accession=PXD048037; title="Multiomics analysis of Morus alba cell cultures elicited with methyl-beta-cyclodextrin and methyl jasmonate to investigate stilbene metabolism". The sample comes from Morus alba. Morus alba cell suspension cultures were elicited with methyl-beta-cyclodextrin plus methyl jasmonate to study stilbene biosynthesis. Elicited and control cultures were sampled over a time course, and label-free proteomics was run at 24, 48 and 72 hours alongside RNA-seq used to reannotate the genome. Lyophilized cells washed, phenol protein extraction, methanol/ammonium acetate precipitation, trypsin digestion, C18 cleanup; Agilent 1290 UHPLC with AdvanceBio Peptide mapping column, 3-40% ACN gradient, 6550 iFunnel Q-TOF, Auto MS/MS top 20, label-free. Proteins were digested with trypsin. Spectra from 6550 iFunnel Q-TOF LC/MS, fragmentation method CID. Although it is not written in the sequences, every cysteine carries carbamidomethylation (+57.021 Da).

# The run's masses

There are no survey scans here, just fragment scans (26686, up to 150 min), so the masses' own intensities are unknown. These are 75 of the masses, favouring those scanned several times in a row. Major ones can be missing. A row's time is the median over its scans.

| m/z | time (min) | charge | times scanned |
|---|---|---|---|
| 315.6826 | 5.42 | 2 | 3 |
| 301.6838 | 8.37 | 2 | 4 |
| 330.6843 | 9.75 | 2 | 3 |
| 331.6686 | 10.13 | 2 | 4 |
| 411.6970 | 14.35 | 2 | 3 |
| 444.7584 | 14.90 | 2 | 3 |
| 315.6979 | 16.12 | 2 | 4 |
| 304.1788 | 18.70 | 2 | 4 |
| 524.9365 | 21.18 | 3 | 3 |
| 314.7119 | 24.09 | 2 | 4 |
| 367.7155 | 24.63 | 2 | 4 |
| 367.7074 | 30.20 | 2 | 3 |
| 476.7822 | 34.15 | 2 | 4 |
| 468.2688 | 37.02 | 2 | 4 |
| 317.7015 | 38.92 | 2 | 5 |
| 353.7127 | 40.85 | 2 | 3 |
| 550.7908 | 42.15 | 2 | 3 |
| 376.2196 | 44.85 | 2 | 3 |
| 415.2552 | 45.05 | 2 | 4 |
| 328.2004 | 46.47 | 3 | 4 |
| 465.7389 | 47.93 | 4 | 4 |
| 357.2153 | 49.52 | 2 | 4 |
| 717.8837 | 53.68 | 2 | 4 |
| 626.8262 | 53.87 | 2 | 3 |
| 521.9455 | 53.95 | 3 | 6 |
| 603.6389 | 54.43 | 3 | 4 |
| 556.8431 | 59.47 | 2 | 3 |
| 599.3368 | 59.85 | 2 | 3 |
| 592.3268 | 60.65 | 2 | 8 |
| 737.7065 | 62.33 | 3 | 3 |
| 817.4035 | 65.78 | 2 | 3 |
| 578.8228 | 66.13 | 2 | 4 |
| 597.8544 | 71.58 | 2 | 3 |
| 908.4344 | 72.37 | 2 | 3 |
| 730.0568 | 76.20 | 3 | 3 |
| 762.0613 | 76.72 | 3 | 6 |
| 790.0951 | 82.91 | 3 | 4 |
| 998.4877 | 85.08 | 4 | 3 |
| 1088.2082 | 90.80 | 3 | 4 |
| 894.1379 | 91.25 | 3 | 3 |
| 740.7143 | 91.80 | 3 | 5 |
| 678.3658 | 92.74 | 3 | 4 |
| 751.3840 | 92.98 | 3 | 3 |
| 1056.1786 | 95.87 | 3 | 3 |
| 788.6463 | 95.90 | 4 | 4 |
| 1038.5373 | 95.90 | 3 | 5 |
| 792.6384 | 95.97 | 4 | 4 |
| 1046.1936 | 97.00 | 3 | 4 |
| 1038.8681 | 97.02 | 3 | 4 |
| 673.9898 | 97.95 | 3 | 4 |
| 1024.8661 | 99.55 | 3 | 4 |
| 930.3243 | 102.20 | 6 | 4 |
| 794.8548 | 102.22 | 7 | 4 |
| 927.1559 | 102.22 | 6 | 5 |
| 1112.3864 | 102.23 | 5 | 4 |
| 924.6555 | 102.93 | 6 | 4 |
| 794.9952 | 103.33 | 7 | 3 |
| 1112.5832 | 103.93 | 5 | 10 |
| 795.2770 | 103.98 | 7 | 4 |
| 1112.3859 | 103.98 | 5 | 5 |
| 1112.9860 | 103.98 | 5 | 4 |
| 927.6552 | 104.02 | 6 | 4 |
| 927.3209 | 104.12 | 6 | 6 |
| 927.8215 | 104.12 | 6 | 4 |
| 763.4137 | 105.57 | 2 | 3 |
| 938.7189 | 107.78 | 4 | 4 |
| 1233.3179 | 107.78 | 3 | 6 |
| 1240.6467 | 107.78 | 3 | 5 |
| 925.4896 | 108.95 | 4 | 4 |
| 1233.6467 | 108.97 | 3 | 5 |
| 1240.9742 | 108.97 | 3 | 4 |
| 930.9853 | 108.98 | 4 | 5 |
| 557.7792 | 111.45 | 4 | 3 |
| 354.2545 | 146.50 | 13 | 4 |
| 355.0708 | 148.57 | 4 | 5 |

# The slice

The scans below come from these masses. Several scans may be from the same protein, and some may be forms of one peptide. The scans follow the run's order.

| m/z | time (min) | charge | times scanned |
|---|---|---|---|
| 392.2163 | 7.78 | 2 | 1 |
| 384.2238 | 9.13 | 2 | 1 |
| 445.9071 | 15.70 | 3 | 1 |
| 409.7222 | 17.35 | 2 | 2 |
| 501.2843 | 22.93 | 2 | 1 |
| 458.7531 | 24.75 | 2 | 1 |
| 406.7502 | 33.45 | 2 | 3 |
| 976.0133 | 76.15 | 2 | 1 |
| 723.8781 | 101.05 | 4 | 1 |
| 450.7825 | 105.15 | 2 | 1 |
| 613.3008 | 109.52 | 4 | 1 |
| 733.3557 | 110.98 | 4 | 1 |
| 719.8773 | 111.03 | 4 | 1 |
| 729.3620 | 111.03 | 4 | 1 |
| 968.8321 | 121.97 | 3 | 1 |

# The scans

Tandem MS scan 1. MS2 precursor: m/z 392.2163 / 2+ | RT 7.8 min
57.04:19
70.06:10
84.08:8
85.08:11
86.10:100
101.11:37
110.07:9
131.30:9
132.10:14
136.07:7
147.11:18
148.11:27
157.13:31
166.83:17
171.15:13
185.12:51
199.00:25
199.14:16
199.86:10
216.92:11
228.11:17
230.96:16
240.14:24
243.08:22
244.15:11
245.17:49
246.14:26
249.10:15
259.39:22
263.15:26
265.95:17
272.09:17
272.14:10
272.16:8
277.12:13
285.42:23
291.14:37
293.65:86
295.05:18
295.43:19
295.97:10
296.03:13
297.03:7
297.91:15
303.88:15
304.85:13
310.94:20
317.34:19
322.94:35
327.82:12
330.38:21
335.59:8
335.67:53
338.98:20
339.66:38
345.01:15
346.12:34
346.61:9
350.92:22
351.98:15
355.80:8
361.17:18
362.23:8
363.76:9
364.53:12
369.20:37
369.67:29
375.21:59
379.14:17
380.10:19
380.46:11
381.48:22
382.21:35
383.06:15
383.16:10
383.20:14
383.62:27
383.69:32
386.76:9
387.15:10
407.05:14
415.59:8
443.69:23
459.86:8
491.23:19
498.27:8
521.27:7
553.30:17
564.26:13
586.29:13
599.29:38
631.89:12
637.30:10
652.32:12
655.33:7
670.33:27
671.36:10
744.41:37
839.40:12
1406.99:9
What it could be: unassigned

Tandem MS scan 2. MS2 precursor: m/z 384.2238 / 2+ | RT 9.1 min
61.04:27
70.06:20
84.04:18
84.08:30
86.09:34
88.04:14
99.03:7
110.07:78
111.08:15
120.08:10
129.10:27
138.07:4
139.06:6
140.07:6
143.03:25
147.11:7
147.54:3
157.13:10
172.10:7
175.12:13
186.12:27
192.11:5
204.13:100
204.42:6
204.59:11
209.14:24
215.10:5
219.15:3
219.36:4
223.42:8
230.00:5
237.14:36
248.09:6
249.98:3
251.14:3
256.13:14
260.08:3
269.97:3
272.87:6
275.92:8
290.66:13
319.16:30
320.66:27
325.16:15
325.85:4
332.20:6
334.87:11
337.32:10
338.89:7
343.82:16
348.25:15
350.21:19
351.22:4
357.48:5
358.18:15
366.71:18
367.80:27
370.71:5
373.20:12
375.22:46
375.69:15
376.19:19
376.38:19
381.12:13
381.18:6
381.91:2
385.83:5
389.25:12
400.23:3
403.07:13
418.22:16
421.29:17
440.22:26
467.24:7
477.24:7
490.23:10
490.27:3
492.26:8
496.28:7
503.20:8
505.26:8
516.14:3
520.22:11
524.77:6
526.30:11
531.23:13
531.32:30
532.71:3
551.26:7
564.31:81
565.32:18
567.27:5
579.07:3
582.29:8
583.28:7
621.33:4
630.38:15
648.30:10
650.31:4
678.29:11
What it could be:
#1 HVLVDGK | strong
Protein: 40S ribosomal protein S4 (L484_006934, W9QN52, Morus notabilis)
Fragment annotation: 84.08 imm. K-NH3; 86.09 imm. L/I; 110.07 imm. H; 147.11 y1; 186.12 y2-H2O; 204.13 y2; 209.14 a2; 237.14 b2; 319.16 y3; 332.20 b3-H2O; 350.21 b3; 375.22 p-H2O 2+; 531.32 y5; 564.31 b5; 621.33 b6; 630.38 y6

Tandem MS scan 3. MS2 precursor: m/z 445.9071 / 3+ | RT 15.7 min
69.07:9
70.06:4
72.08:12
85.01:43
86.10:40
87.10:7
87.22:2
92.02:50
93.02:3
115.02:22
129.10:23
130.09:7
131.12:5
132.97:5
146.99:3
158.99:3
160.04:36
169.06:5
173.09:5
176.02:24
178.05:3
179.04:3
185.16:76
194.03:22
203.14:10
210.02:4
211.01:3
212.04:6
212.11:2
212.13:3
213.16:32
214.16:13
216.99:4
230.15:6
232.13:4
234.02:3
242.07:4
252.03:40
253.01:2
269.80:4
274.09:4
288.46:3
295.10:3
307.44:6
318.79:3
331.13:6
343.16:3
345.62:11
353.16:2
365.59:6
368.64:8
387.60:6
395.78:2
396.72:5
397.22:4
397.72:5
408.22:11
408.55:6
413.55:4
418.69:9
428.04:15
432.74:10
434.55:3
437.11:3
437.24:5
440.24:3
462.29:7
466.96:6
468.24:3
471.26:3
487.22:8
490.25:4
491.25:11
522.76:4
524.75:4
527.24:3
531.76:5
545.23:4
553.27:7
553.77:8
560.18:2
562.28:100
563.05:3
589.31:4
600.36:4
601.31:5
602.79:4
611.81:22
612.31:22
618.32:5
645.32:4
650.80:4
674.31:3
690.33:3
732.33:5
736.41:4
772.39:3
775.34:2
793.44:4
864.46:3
What it could be:
#1 LVGSDAGHHLTTK | very strong
Protein: MPN domain-containing protein (L484_014870, W9S237, Morus notabilis)
Fragment annotation: 72.08 imm. V; 86.10 imm. L/I; 87.10 imm. L/I isotope; 129.10 y1-H2O; 130.09 y1-NH3; 185.16 a2; 213.16 b2; 331.13 int. GSDA; 397.22 y7 2+; 432.74 y8 2+; 462.29 y4; 490.25 y9 2+; 553.27 y11-H2O 2+; 553.77 y11-H2O 2+ isotope; 562.28 y11 2+; 611.81 y12 2+; 612.31 y12 2+ isotope; 736.41 y6; 793.44 y7; 864.46 y8

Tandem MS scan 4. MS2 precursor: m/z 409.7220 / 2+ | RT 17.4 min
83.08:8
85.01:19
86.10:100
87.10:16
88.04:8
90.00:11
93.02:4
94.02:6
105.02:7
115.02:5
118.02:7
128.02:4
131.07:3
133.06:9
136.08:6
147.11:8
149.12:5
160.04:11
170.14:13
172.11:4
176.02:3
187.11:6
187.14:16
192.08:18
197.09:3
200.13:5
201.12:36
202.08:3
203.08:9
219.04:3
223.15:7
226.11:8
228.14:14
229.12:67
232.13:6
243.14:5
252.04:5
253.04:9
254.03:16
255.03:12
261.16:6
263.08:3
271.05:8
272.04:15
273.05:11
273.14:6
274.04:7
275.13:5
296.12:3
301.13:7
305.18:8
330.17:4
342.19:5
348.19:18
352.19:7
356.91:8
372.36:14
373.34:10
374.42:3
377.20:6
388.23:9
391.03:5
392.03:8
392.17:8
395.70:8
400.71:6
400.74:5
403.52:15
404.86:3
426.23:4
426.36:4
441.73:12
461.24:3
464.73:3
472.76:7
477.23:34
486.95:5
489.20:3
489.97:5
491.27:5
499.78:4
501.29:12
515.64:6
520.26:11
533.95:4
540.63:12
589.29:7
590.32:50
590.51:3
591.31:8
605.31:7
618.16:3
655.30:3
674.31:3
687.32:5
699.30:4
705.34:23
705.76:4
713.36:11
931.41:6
What it could be:
#1 LDLESNK | strong
Protein: 40S ribosomal protein S4 (L484_006934, W9QN52, Morus notabilis)
Fragment annotation: 86.10 imm. L/I; 147.11 y1; 201.12 a2; 229.12 b2; 261.16 y2; 330.17 y3-H2O; 348.19 y3; 400.71 p-H2O 2+; 477.23 y4; 590.32 y5; 655.30 b6-NH3; 687.32 y6-H2O; 705.34 y6

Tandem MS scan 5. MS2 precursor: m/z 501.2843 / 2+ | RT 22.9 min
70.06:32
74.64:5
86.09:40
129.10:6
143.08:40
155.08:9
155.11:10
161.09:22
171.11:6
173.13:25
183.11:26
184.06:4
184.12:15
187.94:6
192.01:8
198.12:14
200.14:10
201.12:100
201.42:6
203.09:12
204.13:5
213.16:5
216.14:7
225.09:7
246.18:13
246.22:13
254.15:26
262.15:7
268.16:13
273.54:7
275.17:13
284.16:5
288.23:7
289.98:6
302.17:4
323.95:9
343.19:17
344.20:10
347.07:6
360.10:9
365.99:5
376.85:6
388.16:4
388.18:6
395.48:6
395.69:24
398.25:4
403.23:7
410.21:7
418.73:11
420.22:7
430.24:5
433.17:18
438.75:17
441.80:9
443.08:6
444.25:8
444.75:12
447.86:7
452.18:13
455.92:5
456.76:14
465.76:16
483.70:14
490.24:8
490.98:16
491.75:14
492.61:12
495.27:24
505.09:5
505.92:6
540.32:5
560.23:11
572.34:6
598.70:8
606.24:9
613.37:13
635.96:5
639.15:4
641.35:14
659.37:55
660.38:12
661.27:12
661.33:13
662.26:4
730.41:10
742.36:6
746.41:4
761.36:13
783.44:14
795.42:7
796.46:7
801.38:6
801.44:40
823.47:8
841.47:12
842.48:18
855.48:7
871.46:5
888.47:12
What it could be:
#1 LSAASKPSVAA | very strong
Protein: non-specific serine/threonine protein kinase (L484_012739, W9RID5, Morus notabilis)
Fragment annotation: 70.06 imm. P; 86.09 imm. L/I; 161.09 y2; 173.13 a2; 183.11 b2-H2O; 201.12 b2; 254.15 b3-H2O; 284.16 int. PSV; 430.24 b5; 444.25 y5; 444.75 y10 2+; 456.76 b10 2+; 540.32 b6-H2O; 572.34 y6; 659.37 y7; 730.41 y8; 783.44 y9-H2O; 801.44 y9; 823.47 b9-H2O; 841.47 b9; 871.46 y10-NH3; 888.47 y10

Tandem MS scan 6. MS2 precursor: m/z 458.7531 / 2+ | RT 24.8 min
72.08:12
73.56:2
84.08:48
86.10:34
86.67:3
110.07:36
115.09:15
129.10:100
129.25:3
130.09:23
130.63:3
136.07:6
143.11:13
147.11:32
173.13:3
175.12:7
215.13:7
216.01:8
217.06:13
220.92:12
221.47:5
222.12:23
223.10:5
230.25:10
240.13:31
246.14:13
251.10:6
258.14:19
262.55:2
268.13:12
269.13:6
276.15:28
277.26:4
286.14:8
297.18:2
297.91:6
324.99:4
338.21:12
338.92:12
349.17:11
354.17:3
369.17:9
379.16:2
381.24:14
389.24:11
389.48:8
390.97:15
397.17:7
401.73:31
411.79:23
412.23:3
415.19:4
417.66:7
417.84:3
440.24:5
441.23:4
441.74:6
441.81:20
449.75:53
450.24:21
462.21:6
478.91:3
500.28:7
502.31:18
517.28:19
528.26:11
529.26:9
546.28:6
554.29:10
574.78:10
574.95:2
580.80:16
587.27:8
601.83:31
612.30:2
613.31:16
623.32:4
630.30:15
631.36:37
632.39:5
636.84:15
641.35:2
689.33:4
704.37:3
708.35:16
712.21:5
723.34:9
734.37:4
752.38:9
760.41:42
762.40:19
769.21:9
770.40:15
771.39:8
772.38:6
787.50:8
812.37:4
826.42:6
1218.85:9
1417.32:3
What it could be:
#1 [Formyl]-KEELLEK | strong
Protein: Thioredoxin H-type 1 (L484_021898, W9S3Z3, Morus notabilis)
Fragment annotation: 84.08 imm. K-NH3; 86.10 imm. L/I; 129.10 a1; 130.09 y1-NH3; 147.11 y1; 258.14 a2; 268.13 b2-H2O; 276.15 y2; 286.14 b2; 389.24 y3; 397.17 b3-H2O; 415.19 b3; 449.75 p-H2O 2+; 450.24 p-NH3 2+; 528.26 b4; 631.36 y5; 641.35 b5; 752.38 b6-H2O; 760.41 y6; 770.40 b6

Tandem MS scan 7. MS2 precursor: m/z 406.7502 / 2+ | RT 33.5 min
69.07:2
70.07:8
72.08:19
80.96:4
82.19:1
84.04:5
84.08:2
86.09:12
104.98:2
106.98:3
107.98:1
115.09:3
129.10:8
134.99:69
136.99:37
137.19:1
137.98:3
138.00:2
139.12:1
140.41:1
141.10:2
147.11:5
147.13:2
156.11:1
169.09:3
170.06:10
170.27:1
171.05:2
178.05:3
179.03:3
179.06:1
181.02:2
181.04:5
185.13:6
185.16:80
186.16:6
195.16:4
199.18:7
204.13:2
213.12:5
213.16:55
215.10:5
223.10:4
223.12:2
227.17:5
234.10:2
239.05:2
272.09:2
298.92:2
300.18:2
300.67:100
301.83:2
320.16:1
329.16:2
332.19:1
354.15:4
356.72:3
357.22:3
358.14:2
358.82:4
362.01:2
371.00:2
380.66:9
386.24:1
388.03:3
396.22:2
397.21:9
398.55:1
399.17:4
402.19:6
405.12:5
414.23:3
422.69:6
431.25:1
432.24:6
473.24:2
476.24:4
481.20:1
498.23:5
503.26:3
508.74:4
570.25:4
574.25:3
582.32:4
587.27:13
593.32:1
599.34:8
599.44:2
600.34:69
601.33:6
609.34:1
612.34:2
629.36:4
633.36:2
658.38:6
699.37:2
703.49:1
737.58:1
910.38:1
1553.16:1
What it could be: unidentified

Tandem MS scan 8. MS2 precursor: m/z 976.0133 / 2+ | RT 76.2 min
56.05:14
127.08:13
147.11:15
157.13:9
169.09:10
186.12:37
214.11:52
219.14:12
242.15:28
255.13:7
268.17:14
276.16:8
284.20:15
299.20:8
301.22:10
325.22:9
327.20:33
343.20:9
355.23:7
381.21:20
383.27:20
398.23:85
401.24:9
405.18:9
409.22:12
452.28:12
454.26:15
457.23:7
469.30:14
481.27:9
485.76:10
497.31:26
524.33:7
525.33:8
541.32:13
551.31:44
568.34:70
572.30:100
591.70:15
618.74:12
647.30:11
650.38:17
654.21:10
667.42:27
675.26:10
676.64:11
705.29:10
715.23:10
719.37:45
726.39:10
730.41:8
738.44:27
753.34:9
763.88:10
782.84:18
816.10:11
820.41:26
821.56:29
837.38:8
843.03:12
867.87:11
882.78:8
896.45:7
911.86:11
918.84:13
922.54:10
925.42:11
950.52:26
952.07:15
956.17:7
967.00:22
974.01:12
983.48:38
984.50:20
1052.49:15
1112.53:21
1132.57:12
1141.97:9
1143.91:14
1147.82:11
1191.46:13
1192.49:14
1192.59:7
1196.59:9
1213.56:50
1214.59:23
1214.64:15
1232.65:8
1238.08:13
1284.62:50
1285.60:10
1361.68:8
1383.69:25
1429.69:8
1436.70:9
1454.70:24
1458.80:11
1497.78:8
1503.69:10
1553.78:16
What it could be:
#1 NVLAVAVATEYTFPQAEK | very strong
Protein: 60S acidic ribosomal protein P0 (L484_026391, W9R644, Morus notabilis)
Fragment annotation: 147.11 y1; 186.12 a2; 214.11 b2; 276.16 y2; 284.20 int. VLA; 327.20 b3; 343.20 int. AVAT; 381.21 b4-NH3; 398.23 b4; 457.23 y4-H2O; 497.31 b5; 551.31 b6-NH3; 568.34 b6; 572.30 y5; 650.38 b7-NH3; 667.42 b7; 719.37 y6; 738.44 b8; 820.41 y7; 950.52 b10-H2O; 967.00 p-H2O 2+; 983.48 y8; 1112.53 y9; 1213.56 y10; 1214.64 b12-H2O; 1232.65 b12; 1284.62 y11; 1361.68 b13-H2O; 1383.69 y12; 1436.70 y13-H2O; 1454.70 y13; 1553.78 y14

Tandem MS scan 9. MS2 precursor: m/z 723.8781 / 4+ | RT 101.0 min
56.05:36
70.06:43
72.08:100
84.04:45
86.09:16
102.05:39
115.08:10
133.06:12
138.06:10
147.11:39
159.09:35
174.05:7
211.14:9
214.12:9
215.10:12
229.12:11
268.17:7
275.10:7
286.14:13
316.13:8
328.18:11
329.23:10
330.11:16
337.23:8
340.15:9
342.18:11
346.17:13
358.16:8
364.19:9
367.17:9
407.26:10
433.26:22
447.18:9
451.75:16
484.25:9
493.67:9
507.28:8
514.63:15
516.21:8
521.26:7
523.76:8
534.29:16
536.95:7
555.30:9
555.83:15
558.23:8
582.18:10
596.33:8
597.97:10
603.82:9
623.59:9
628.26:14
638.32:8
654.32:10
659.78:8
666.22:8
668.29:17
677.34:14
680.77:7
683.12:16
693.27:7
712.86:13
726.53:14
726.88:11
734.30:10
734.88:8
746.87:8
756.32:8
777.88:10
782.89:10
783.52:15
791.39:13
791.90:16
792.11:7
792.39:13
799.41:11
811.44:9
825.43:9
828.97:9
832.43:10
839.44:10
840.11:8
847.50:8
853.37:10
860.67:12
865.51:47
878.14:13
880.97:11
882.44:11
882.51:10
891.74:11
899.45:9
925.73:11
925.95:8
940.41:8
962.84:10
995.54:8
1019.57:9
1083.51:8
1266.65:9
What it could be:
#1 VDVDELKPVAAEWEVEAM[Oxidation]PTFLFLK | strong
Protein: Thioredoxin H-type 1 (L484_021898, W9S3Z3, Morus notabilis)
Fragment annotation: 70.06 imm. P; 72.08 imm. V; 86.09 imm. L/I; 102.05 imm. E; 159.09 imm. W; 215.10 b2; 407.26 y3; 433.26 y7 2+; 516.21 int. AEWE; 558.23 b5; 654.32 int. PVAAEW; 726.88 b13 2+; 782.89 b14-NH3 2+; 791.39 b14 2+; 791.90 b14 2+ isotope; 799.41 b7; 832.43 b15-NH3 2+; 847.50 y7-H2O; 865.51 y7; 995.54 b9; 1266.65 b12

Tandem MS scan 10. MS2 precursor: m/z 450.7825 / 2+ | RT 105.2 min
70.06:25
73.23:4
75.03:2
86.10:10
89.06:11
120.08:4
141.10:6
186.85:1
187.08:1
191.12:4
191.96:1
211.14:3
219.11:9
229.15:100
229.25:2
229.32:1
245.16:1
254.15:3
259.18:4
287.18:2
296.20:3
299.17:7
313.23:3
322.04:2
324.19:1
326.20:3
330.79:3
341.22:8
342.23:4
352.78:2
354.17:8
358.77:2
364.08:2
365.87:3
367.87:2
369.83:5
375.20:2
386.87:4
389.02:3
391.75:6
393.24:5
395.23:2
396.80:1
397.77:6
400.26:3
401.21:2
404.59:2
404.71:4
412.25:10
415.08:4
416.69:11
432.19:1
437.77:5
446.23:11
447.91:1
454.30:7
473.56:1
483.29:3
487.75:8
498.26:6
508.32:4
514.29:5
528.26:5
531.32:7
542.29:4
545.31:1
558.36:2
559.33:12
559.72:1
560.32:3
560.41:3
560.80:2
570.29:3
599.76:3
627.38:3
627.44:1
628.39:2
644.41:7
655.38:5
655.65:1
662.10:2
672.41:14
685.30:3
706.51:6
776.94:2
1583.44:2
What it could be:
#1 AFLNLIPL | strong
Protein: 60S acidic ribosomal protein P0 (L484_026391, W9R644, Morus notabilis)
Fragment annotation: 70.06 imm. P; 86.10 imm. L/I; 120.08 imm. F; 191.12 a2; 219.11 b2; 229.15 y2; 341.22 int. LNL; 342.23 y3; 375.20 int. FLN; 446.23 b4; 542.29 b5-NH3; 559.33 b5; 644.41 a6; 655.38 b6-NH3; 672.41 b6

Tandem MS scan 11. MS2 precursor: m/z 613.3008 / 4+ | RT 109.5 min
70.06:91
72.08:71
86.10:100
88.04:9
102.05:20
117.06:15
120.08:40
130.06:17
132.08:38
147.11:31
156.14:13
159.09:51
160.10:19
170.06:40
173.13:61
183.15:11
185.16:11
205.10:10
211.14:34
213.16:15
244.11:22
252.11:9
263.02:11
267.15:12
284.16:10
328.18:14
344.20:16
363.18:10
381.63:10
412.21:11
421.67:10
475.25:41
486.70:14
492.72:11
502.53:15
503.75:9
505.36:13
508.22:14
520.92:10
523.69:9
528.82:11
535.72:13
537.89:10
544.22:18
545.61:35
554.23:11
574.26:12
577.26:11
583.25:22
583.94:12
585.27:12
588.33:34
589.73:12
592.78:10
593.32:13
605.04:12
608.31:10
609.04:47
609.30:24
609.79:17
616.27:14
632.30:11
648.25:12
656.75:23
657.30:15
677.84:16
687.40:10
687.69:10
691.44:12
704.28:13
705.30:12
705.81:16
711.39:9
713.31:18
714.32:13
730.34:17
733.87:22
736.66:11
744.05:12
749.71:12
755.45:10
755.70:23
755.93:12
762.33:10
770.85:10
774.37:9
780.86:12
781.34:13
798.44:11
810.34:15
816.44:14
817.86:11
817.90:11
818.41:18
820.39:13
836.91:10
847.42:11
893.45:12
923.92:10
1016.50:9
What it could be: no confident match

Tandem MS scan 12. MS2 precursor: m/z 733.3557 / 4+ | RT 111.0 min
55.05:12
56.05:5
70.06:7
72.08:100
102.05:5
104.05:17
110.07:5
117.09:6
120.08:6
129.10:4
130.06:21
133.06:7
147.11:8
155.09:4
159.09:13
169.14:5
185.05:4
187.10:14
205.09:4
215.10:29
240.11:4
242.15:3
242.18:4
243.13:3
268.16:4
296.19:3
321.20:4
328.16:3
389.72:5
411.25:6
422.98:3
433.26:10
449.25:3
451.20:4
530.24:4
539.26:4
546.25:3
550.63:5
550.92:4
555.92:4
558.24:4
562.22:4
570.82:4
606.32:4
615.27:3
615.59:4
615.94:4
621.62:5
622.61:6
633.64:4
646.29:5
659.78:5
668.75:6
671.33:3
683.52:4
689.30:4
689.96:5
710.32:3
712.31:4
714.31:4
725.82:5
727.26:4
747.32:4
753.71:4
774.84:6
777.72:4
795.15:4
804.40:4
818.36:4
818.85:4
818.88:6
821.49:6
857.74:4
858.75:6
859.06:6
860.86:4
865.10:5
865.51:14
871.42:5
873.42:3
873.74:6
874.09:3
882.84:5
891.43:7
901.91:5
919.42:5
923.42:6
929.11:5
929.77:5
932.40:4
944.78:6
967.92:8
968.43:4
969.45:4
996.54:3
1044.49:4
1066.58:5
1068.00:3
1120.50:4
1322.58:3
What it could be:
#1 VDVDELKPVAAEWEVEAM[Oxidation]PTFLFLK plus a calcium ion in place of two protons (+37.947 Da), site not determined | very weak
#2 VDVDELKPVAAEW[Oxidation]EVEAMPTFLFLK, carrying a calcium ion in place of two protons (+37.947 Da) at an undetermined site | very weak
Protein: Thioredoxin H-type 1 (L484_021898, W9S3Z3, Morus notabilis), if the peptide is right
Fragment annotation (top candidate): 70.06 imm. P; 72.08 imm. V; 102.05 imm. E; 104.05 imm. M; 120.08 imm. F; 129.10 y1-H2O; 147.11 y1; 159.09 imm. W; 187.10 a2; 215.10 b2; 433.26 y7 2+; 558.24 b5; 606.32 int. PTFLF; 671.33 b6; 865.51 y7; 968.43 y16 2+; 1066.58 b10

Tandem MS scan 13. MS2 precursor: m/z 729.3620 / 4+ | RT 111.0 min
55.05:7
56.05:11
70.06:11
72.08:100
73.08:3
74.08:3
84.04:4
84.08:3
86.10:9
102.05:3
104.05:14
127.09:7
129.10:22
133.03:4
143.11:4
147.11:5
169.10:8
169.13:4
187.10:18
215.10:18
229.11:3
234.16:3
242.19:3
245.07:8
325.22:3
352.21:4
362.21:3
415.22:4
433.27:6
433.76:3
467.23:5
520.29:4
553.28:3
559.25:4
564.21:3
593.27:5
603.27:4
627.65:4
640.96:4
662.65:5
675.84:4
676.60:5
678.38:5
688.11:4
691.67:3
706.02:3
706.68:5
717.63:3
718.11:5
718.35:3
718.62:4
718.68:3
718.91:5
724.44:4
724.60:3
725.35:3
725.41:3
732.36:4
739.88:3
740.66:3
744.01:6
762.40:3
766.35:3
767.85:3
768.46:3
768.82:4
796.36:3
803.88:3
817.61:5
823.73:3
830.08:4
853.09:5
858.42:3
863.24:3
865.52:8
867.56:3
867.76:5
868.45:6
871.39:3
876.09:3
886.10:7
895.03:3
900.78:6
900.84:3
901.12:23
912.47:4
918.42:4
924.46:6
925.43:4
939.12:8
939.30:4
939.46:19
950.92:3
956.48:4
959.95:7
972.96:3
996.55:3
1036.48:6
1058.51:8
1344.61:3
What it could be:
#1 VDVDELKPVAAEWEVEAMPTFLFLK with a calcium ion in place of two protons (+37.947 Da); the site is not settled | weak
Protein: Thioredoxin H-type 1 (L484_021898, W9S3Z3, Morus notabilis), if the peptide is right
Fragment annotation: 70.06 imm. P; 72.08 imm. V; 73.08 imm. V isotope; 84.04 imm. E-H2O; 84.08 imm. K-NH3; 86.10 imm. L/I; 104.05 imm. M; 129.10 y1-H2O; 147.11 y1; 187.10 a2; 215.10 b2; 362.21 int. TFL; 433.27 y7 2+; 768.46 y6; 865.52 y7; 867.76 y22 3+; 900.78 y23 3+; 939.12 y24 3+; 950.92 b17-H2O 2+; 959.95 b17 2+; 996.55 y8; 1058.51 y18 2+

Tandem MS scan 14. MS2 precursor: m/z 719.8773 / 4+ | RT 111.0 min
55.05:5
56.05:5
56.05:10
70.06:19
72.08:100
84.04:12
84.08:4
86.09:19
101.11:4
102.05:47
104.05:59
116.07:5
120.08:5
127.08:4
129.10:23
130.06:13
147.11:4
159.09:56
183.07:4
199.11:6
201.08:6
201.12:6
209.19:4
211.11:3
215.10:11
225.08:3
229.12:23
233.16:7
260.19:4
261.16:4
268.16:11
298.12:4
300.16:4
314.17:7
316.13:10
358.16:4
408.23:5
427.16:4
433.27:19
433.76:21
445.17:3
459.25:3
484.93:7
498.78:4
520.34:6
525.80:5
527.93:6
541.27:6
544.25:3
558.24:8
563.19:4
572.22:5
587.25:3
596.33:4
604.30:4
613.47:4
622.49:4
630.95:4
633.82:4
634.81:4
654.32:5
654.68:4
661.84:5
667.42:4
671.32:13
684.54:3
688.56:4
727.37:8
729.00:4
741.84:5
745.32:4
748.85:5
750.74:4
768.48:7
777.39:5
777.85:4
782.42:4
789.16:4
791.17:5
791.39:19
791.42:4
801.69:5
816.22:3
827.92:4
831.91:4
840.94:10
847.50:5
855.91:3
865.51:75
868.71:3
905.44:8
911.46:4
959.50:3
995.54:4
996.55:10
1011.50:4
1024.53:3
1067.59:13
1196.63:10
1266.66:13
Relative to scan 9, this peptide measures about 16.00 Da lighter. Recurring here: that scan's b2, b5, b9, b12, b14 2+, y7 and y7 2+.
What it could be:
#1 VDVDELKPVAAEWEVEAMPTFLFLK | very strong
Protein: Thioredoxin H-type 1 (L484_021898, W9S3Z3, Morus notabilis)
Fragment annotation: 70.06 imm. P; 72.08 imm. V; 84.04 imm. E-H2O; 84.08 imm. K-NH3; 86.09 imm. L/I; 101.11 imm. K; 102.05 imm. E; 104.05 imm. M; 120.08 imm. F; 129.10 y1-H2O; 147.11 y1; 159.09 imm. W; 199.11 int. PT; 201.08 int. AE; 201.12 int. EV-CO; 211.11 int. EV-H2O; 215.10 b2; 229.12 int. EV; 233.16 int. FL-CO; 260.19 y2; 261.16 int. FL; 298.12 int. EW-H2O; 300.16 int. VEA; 314.17 b3; 316.13 int. EW; 358.16 int. DEL; 427.16 int. EWE-H2O; 433.27 y7 2+; 433.76 y7 2+ isotope; 445.17 int. EWE; 498.78 y8 2+; 520.34 y4; 525.80 y9-NH3 2+; 558.24 b5; 633.82 b12 2+; 667.42 y5; 671.32 b6; 768.48 y6; 791.39 b14 2+; 831.91 b15-H2O 2+; 840.94 b15 2+; 847.50 y7-H2O; 865.51 y7; 905.44 b16 2+; 959.50 p 3+; 995.54 b9; 996.55 y8; 1067.59 y9; 1196.63 y10; 1266.66 b12

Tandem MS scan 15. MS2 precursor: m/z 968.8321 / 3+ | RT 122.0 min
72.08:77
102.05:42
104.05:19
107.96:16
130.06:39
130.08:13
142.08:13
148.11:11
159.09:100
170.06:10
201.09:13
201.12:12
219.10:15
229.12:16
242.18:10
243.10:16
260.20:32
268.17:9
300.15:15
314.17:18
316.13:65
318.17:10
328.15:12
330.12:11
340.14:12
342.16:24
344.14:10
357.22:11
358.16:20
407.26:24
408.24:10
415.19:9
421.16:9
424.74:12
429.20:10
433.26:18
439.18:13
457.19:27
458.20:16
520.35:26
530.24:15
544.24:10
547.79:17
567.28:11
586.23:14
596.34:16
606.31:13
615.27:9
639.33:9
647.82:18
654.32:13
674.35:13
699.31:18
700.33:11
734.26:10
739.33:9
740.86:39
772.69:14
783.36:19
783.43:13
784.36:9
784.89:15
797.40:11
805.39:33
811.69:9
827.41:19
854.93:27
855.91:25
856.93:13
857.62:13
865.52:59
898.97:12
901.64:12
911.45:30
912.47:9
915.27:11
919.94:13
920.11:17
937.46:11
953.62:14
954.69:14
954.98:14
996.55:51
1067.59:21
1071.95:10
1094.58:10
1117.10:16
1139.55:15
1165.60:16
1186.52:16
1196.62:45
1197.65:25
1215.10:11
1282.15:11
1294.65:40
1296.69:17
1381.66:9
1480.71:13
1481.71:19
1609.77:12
Relative to scan 14, this peptide measures about 27.99 Da heavier. The peaks in common include that scan's y2, y4, y7, y7 2+, y8, y9 and y10. Moved by the same mass: scan 14's b2 to 243.10, b3 to 342.16, b5 to 586.23, b6 to 699.31, b12 to 1294.65.
What it could be:
#1 [Formyl]-VDVDELKPVAAEWEVEAMPTFLFLK | moderate
Protein: Thioredoxin H-type 1 (L484_021898, W9S3Z3, Morus notabilis), if the peptide is right
Fragment annotation: 72.08 imm. V; 102.05 imm. E; 104.05 imm. M; 159.09 imm. W; 201.09 int. AE; 229.12 int. EV; 243.10 b2; 260.20 y2; 268.17 int. PVA; 314.17 a3; 316.13 int. EW; 342.16 b3; 344.14 int. VDE; 358.16 int. DEL; 407.26 y3; 429.20 a4; 433.26 y7 2+; 439.18 b4-H2O; 457.19 b4; 458.20 int. AAEW; 520.35 y4; 547.79 b10 2+; 586.23 b5; 639.33 b12-NH3 2+; 647.82 b12 2+; 654.32 int. PVAAEW; 699.31 b6; 740.86 b13 2+; 797.40 y13-NH3 2+; 805.39 b14 2+; 827.41 b7; 854.93 b15 2+; 865.52 y7; 954.98 b17 2+; 996.55 y8; 1067.59 y9; 1094.58 b10; 1165.60 b11; 1196.62 y10; 1282.15 y22 2+; 1294.65 b12; 1480.71 b13; 1481.71 b13 isotope; 1609.77 b14

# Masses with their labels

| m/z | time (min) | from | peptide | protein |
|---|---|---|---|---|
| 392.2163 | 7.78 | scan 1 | no label | - |
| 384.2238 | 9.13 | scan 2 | HVLVDGK | 40S ribosomal protein S4 (W9QN52) |
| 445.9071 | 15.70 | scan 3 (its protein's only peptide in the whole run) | LVGSDAGHHLTTK | MPN domain-containing protein (W9S237) (rests on one peptide) |
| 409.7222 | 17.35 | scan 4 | LDLESNK | 40S ribosomal protein S4 (W9QN52) |
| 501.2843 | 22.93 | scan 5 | LSAASKPSVAA | non-specific serine/threonine protein kinase (W9RID5) |
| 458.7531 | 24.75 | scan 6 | [Formyl]-KEELLEK | Thioredoxin H-type 1 (W9S3Z3) |
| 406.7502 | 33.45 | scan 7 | no label | - |
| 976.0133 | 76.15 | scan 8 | NVLAVAVATEYTFPQAEK | 60S acidic ribosomal protein P0 (W9R644) |
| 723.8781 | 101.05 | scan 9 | VDVDELKPVAAEWEVEAM[Oxidation]PTFLFLK | Thioredoxin H-type 1 (W9S3Z3) |
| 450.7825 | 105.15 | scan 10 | AFLNLIPL | 60S acidic ribosomal protein P0 (W9R644) |
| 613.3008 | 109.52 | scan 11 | no label | - |
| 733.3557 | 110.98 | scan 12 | VDVDELKPVAAEWEVEAM[Oxidation]PTFLFLK plus a calcium ion in place of two protons (+37.947 Da), site not determined (only a guess) | Thioredoxin H-type 1 (W9S3Z3), if the peptide is right |
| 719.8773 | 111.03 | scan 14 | VDVDELKPVAAEWEVEAMPTFLFLK | Thioredoxin H-type 1 (W9S3Z3) |
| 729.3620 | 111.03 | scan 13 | VDVDELKPVAAEWEVEAMPTFLFLK, carrying a calcium ion in place of two protons (+37.947 Da) at an undetermined site (only a guess) | Thioredoxin H-type 1 (W9S3Z3), if the peptide is right |
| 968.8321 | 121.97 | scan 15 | [Formyl]-VDVDELKPVAAEWEVEAMPTFLFLK (uncertain) | Thioredoxin H-type 1 (W9S3Z3), if the peptide is right |

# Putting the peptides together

- Scans 2 and 4: 2 peptides of 40S ribosomal protein S4 (L484_006934, W9QN52, Morus notabilis). These scans cover residues 108-114 and 216-222 of its 318 residues.
- Scans 6, 9 and 14: 2 peptides of Thioredoxin H-type 1 (L484_021898, W9S3Z3, Morus notabilis). These scans cover residues 123-147 and 160-166 of its 174 residues. Scans 12, 13 and 15 may belong here too.
- Scans 8 and 10: 2 peptides of 60S acidic ribosomal protein P0 (L484_026391, W9R644, Morus notabilis). These scans cover residues 77-84 and 250-267 of its 320 residues.